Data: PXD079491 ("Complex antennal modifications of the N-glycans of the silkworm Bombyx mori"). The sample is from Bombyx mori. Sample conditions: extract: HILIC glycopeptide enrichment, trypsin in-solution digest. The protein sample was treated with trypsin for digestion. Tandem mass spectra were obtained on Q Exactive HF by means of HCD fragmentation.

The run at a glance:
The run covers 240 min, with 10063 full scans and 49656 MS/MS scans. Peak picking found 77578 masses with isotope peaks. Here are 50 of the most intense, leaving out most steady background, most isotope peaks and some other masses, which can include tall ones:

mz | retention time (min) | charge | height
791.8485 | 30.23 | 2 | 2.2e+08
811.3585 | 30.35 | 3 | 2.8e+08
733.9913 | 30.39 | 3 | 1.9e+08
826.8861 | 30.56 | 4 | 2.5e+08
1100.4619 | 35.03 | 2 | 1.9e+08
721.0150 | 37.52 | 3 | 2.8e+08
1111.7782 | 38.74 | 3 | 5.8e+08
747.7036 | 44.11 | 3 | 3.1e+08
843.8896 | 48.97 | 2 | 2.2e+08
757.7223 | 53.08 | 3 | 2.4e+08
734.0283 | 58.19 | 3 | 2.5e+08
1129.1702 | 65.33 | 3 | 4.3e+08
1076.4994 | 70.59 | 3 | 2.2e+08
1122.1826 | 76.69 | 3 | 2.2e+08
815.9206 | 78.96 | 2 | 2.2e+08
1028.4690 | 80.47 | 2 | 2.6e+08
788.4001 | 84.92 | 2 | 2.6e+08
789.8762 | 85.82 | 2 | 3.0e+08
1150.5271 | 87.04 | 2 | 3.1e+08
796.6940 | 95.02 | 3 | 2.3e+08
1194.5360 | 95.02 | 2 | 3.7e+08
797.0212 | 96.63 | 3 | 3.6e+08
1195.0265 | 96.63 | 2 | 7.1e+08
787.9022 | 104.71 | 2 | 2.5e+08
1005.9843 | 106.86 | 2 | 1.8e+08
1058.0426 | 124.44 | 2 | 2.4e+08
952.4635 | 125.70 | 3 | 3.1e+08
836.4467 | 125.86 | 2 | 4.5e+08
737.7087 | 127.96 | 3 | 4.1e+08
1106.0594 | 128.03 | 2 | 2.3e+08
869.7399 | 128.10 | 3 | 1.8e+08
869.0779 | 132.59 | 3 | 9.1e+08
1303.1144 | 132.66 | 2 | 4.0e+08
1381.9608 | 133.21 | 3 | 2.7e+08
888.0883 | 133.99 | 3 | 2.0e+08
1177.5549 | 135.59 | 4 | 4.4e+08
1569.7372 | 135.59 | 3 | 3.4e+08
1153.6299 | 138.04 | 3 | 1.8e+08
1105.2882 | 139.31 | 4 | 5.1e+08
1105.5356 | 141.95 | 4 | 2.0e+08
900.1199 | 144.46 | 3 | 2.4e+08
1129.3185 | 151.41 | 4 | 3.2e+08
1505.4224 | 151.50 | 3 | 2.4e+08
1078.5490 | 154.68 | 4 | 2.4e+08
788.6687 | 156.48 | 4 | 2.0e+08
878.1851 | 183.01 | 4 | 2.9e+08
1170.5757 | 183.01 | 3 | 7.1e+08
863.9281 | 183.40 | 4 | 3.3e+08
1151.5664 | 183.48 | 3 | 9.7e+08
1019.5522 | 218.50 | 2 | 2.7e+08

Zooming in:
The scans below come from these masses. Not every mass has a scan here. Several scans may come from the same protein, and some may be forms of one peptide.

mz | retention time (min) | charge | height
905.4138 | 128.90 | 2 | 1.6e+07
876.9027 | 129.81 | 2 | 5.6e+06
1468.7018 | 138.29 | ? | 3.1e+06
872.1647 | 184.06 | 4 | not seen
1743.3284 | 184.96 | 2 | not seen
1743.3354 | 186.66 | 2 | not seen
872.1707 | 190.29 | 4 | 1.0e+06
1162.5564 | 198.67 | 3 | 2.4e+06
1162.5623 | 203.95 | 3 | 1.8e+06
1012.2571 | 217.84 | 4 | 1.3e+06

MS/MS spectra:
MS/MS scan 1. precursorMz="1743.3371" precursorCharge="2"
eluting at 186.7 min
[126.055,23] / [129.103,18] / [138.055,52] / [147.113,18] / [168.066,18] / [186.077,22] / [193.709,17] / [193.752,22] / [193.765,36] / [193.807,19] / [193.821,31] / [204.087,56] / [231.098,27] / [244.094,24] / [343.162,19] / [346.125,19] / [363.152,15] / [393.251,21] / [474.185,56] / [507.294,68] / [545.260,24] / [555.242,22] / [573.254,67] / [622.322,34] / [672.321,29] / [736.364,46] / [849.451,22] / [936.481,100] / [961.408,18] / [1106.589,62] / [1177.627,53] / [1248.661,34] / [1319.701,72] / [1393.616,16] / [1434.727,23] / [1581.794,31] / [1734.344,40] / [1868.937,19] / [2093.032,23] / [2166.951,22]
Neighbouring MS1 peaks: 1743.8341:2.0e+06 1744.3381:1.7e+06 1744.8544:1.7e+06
Matched peaks:
ion	m/z
y8	936.481
y13	1319.701
y4	507.294
b5	573.254
y10	1106.589
b4	474.185
y11	1177.627
y6	736.364
y12	1248.661
y5	622.322
y15	1581.794
b6	672.321
b2	231.098
a5	545.260
int. DQ	244.094
y20	2093.032
y14	1434.727
b20	2166.951
b5-H2O	555.242
y7	849.451
y3	393.251
int. DQV	343.162
b3	346.125
y18	1868.937
y1-H2O	129.103
y1	147.113
b9	961.408
b13	1393.616
Rank 1: TEDQVVSSDFIGDSHSSIFDAAAGISLNDNFVK (99%)
From: Glyceraldehyde-3-phosphate dehydrogenase (BmGAPDH, Q1EPM0)

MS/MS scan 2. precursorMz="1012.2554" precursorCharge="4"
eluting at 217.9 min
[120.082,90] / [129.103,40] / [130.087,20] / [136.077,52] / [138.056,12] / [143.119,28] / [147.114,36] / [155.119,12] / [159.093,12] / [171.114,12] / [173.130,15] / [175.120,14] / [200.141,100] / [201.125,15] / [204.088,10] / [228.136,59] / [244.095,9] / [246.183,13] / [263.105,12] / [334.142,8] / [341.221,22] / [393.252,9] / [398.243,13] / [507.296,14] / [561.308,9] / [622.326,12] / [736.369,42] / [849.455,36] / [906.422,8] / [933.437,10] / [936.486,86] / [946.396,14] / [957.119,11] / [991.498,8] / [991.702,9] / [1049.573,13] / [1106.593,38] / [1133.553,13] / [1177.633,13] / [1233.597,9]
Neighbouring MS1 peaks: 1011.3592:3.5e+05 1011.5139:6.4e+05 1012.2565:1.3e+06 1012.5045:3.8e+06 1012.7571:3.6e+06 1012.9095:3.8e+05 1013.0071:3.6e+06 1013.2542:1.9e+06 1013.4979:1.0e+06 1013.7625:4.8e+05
Matched peaks:
ion	m/z
a2	200.141
Imm-F	120.082
y8	936.486
b2	228.136
Imm-Y	136.077
y6	736.369
y1-H2O	129.103
y10	1106.593
y1	147.114
y7	849.455
int. LG-CO	143.119
b3	341.221
y1-NH3	130.087
int. SI	201.125
int. SI-CO	173.130
y4	507.296
b4	398.243
y9	1049.573
y11	1177.633
y2	246.183
b10	1133.553
int. LG	171.114
y5	622.326
int. DF	263.105
int. DQ	244.095
y3	393.252
b5	561.308
b8	906.422
int. FDA	334.142
Rank 1: (cam)-GILGYTEDQVVSSDFIGDSHSSIFDAAAGISLNDNFVK (40%)
From: Glyceraldehyde-3-phosphate dehydrogenase (BmGAPDH, Q1EPM0), if the peptide is right

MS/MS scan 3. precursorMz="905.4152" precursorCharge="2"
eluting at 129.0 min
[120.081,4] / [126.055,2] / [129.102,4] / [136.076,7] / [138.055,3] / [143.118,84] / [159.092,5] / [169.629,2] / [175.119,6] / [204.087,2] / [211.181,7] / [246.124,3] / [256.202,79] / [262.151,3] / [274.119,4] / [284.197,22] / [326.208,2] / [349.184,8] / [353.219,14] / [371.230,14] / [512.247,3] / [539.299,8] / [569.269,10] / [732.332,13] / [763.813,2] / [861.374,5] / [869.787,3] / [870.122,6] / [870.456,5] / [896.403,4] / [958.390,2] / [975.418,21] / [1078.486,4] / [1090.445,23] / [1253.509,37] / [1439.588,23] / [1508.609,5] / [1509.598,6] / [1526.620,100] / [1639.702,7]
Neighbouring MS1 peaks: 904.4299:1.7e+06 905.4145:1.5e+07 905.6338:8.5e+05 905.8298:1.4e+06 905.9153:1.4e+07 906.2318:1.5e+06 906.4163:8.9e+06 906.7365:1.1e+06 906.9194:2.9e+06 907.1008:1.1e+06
Matched peaks:
ion	m/z
y12	1526.620
a1	143.118
a2	256.202
y10	1253.509
y11	1439.588
y9	1090.445
b2	284.197
y8	975.418
b3	371.230
b3-H2O	353.219
y6	732.332
y5	569.269
y3	349.184
b4-H2O	539.299
Imm-Y	136.076
y13	1639.702
y1	175.119
y12-NH3	1509.598
y12-H2O	1508.609
y7	861.374
Imm-W	159.092
int. SW	274.119
prec-H2O(2+)	896.403
b8	1078.486
int. SW-CO	246.124
y4	512.247
y2	262.151
y12(2+)	763.813
y8-NH3	958.390
Rank 1: (cam)-LISWYDNEYGYSSR (65%)
From: Glyceraldehyde-3-phosphate dehydrogenase (BmGAPDH, Q1EPM0), if the peptide is right

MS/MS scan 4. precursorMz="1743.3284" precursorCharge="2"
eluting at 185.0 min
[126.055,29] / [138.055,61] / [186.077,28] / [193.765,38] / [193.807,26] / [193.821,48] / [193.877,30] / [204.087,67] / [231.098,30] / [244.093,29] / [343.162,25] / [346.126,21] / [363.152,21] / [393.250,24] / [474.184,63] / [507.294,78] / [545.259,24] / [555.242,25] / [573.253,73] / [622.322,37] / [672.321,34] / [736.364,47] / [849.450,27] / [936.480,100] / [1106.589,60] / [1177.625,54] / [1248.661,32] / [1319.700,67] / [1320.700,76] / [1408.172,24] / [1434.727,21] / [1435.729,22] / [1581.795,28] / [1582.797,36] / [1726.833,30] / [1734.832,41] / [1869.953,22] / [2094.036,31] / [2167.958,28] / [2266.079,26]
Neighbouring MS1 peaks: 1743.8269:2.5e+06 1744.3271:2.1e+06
The same precursor as scan 1, but 2 min earlier. The peaks in common include that scan's y7, y8, y10, y11, y12, y13, y14 and y15.
Matched peaks:
ion	m/z
y8	936.480
y4	507.294
y13 13C	1320.700
b5	573.253
y13	1319.700
b4	474.184
y10	1106.589
y11	1177.625
y6	736.364
y5	622.322
y15 13C	1582.797
b6	672.321
y12	1248.661
b2	231.098
int. DQ	244.093
y15	1581.795
y7	849.450
int. DQV	343.162
b5-H2O	555.242
a5	545.259
y3	393.250
y14 13C	1435.729
y14	1434.727
b3	346.126
Rank 1: TEDQVVSSDFIGDSHSSIFDAAAGISLNDNFVK (99%)
From: Glyceraldehyde-3-phosphate dehydrogenase (BmGAPDH, Q1EPM0)

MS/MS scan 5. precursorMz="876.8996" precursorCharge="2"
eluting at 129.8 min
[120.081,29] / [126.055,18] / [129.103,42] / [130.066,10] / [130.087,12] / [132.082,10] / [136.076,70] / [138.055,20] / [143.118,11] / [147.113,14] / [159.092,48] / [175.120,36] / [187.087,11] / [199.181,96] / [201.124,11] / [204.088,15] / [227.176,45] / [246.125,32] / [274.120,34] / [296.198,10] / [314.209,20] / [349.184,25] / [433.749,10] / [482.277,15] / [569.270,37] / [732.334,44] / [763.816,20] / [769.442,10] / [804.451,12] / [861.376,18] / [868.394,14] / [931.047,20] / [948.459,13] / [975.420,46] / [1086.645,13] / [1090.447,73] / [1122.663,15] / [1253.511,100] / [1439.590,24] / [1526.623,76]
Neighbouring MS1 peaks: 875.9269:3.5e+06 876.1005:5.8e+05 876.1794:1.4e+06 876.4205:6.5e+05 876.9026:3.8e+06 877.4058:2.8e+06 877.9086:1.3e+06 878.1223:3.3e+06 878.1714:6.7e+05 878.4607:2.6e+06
Matched peaks:
ion	m/z
y10	1253.511
a2	199.181
y12	1526.623
y9	1090.447
Imm-Y	136.076
Imm-W	159.092
y8	975.420
b2	227.176
y6	732.334
y5	569.270
y1	175.120
int. SW	274.120
int. SW-CO	246.125
y3	349.184
y11	1439.590
y12(2+)	763.816
b3	314.209
y7	861.376
b4-H2O	482.277
prec-NH3(2+)	868.394
int. IS	201.124
b3-H2O	296.198
Rank 1: LISWYDNEYGYSSR (99%)
From: Glyceraldehyde-3-phosphate dehydrogenase (BmGAPDH, Q1EPM0)

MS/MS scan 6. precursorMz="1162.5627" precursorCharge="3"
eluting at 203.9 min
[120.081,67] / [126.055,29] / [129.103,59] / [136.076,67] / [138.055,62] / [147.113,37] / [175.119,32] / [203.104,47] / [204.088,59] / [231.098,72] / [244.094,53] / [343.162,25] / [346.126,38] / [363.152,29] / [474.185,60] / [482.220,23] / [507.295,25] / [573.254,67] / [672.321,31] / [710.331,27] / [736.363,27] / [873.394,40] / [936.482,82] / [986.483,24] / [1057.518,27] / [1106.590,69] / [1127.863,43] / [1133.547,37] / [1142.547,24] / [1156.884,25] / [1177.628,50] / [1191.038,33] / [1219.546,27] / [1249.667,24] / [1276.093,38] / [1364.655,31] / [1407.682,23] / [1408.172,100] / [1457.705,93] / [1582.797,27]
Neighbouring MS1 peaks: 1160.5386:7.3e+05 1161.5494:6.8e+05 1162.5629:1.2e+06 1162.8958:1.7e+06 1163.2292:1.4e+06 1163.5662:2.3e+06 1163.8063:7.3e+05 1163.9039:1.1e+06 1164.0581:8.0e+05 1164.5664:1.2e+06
Same neutral mass as scan 1, at another charge, but 17 min later. Shared peaks include that scan's b5, b6, y1, y4, y6, y8, y10 and y11.
Matched peaks:
ion	m/z
y8	936.482
b2	231.098
y10	1106.590
Imm-F	120.081
b5	573.254
b4	474.185
y1-H2O	129.103
int. DQ	244.094
y11	1177.628
a2	203.104
b3	346.126
y1	147.113
b6	672.321
y6	736.363
int. DQV	343.162
prec-NH3(3+)	1156.884
y4	507.295
y27(2+)	1407.682
Rank 1: TEDQVVSSDFIGDSHSSIFDAAAGISLNDNFVK (90%)
From: Glyceraldehyde-3-phosphate dehydrogenase (BmGAPDH, Q1EPM0)

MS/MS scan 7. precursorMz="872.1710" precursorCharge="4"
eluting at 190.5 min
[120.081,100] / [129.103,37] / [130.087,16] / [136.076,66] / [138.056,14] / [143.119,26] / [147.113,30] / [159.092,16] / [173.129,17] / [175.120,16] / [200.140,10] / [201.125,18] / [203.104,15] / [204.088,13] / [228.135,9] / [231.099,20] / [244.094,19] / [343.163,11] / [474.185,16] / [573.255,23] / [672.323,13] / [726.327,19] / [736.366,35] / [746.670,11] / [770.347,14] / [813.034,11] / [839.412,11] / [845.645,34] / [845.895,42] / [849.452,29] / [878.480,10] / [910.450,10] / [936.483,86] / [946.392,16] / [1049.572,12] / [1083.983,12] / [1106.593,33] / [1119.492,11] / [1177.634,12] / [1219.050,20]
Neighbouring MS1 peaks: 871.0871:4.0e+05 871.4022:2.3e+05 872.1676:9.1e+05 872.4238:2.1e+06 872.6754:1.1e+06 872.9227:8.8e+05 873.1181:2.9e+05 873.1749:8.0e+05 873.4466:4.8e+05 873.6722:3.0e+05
The same neutral mass as scan 1, in a different charge state, but 4 min later. Shared peaks include that scan's b5, b6, y1, y6, y7, y8, y10 and y11.
Matched peaks:
ion	m/z
Imm-F	120.081
y8	936.483
y1-H2O	129.103
y6	736.366
y10	1106.593
y1	147.113
y7	849.452
b5	573.255
b2	231.099
b24(2+)	1219.050
int. DQ	244.094
int. SI	201.125
int. SI-CO	173.129
y1-NH3	130.087
b4	474.185
a2	203.104
b6	672.323
y11	1177.634
y9	1049.572
b20(2+)	1083.983
b21(2+)	1119.492
int. DQV	343.163
int. QV-CO	200.140
int. QV	228.135
Rank 1: TEDQVVSSDFIGDSHSSIFDAAAGISLNDNFVK (90%)
From: Glyceraldehyde-3-phosphate dehydrogenase (BmGAPDH, Q1EPM0)

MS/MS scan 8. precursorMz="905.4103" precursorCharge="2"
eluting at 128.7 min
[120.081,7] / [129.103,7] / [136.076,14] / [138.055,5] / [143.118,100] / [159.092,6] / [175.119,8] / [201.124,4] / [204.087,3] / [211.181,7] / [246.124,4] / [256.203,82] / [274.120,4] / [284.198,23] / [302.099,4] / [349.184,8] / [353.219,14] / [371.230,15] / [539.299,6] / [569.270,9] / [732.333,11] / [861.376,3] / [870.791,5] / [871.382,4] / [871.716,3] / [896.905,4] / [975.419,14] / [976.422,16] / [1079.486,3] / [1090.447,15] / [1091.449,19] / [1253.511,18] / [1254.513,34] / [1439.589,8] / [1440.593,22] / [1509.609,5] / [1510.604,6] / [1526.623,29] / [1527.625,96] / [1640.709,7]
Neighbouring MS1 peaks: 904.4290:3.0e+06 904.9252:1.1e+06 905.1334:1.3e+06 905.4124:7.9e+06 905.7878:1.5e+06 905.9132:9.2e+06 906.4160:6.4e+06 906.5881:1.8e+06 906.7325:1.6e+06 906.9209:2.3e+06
Relative to scan 5, this peptide measures about 57.02 Da heavier. Recurring here: that scan's y5, y6, y7, y8, y9, y10, y11 and y12. Moved by the same mass: that scan's b2 to 284.198, b3 to 371.230.
Matched peaks:
ion	m/z
a1	143.118
a2	256.203
y12	1526.623
b2	284.198
y9 13C	1091.449
y10	1253.511
y8 13C	976.422
b3	371.230
y9	1090.447
y8	975.419
b3-H2O	353.219
Imm-Y	136.076
y6	732.333
y5	569.270
y1	175.119
y3	349.184
y11	1439.589
b4-H2O	539.299
Imm-W	159.092
y12-NH3 13C	1510.604
y12-NH3	1509.609
prec-NH3(2+)	896.905
int. SW	274.120
int. IS	201.124
int. SW-CO	246.124
y7	861.376
Rank 1: (cam)-LISWYDNEYGYSSR (70%)
From: Glyceraldehyde-3-phosphate dehydrogenase (BmGAPDH, Q1EPM0), if the peptide is right

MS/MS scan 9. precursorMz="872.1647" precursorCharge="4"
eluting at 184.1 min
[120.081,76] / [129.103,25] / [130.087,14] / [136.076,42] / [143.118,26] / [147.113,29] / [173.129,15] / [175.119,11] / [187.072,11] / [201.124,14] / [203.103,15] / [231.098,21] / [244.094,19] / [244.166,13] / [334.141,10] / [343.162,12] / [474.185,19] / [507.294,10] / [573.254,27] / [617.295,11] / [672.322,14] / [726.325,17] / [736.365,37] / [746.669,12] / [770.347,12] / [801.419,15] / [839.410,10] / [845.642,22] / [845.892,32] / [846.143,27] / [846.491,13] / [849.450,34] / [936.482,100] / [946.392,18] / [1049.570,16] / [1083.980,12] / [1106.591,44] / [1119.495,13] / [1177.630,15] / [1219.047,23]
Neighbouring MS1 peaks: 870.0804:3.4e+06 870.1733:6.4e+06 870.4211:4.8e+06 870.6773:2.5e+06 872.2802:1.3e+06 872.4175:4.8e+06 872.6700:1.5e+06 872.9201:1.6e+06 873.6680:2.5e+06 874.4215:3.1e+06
The same neutral mass as scan 4, at another charge. Recurring here: that scan's b5, b6, y4, y6, y7, y8, y10 and y11.
Matched peaks:
ion	m/z
y8	936.482
Imm-F	120.081
y10	1106.591
y6	736.365
y7	849.450
y1	147.113
b5	573.254
y1-H2O	129.103
b24(2+)	1219.047
b2	231.098
b4	474.185
int. DQ	244.094
y9	1049.570
a2	203.103
y11	1177.630
int. SI-CO	173.129
b6	672.322
y1-NH3	130.087
int. SI	201.124
b21(2+)	1119.495
int. DQV	343.162
b20(2+)	1083.980
int. DA	187.072
int. FDA	334.141
y4	507.294
Rank 1: TEDQVVSSDFIGDSHSSIFDAAAGISLNDNFVK (90%)
From: Glyceraldehyde-3-phosphate dehydrogenase (BmGAPDH, Q1EPM0)

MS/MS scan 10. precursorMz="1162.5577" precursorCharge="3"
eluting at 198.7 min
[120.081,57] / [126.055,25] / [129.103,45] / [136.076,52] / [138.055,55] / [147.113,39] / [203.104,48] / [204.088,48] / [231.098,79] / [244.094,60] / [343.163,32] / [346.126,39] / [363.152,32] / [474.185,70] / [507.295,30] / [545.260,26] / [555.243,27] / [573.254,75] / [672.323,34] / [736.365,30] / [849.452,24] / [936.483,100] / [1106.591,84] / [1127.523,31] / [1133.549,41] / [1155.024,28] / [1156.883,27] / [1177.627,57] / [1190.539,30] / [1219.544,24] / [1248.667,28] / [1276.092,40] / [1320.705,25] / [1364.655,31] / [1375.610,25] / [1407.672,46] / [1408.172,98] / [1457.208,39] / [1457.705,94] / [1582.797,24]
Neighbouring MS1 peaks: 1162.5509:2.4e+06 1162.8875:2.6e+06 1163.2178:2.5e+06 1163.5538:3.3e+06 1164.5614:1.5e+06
The same neutral mass as scan 7, in a different charge state, but 8 min later. Shared peaks include scan 7's b5, b6, y1, y6, y7, y8, y10 and y11.
Matched peaks:
ion	m/z
y8	936.483
y27(2+) 13C	1408.172
y28(2+) 13C	1457.705
y10	1106.591
b2	231.098
b5	573.254
b4	474.185
int. DQ	244.094
Imm-F	120.081
y11	1177.627
a2	203.104
y27(2+)	1407.672
y1-H2O	129.103
y1	147.113
y28(2+)	1457.208
b3	346.126
b6	672.323
int. DQV	343.163
y4	507.295
y6	736.365
b23(2+)	1190.539
y12	1248.667
b22(2+)	1155.024
b5-H2O	555.243
prec-NH3(3+)	1156.883
a5	545.260
b13-H2O	1375.610
y7	849.452
Rank 1: TEDQVVSSDFIGDSHSSIFDAAAGISLNDNFVK (90%)
From: Glyceraldehyde-3-phosphate dehydrogenase (BmGAPDH, Q1EPM0)

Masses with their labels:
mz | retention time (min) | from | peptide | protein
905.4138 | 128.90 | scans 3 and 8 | (cam)-LISWYDNEYGYSSR (uncertain) | BmGAPDH, if the peptide is right
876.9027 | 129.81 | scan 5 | LISWYDNEYGYSSR | BmGAPDH
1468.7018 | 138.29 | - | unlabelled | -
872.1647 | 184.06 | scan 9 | TEDQVVSSDFIGDSHSSIFDAAAGISLNDNFVK | BmGAPDH
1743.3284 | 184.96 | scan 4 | TEDQVVSSDFIGDSHSSIFDAAAGISLNDNFVK | BmGAPDH
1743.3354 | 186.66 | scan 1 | TEDQVVSSDFIGDSHSSIFDAAAGISLNDNFVK | BmGAPDH
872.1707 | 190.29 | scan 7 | TEDQVVSSDFIGDSHSSIFDAAAGISLNDNFVK | BmGAPDH
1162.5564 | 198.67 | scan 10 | TEDQVVSSDFIGDSHSSIFDAAAGISLNDNFVK | BmGAPDH
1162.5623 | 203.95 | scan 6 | TEDQVVSSDFIGDSHSSIFDAAAGISLNDNFVK | BmGAPDH
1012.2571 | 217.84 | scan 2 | (cam)-GILGYTEDQVVSSDFIGDSHSSIFDAAAGISLNDNFVK (only a guess) | BmGAPDH, if the peptide is right

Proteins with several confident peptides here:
- Scans 1, 4, 5, 6, 7, 9 and 10: 2 peptides of Glyceraldehyde-3-phosphate dehydrogenase (BmGAPDH, Q1EPM0). These scans cover residues 274-320 of its 332 residues. Scans 2, 3 and 8 may belong here too.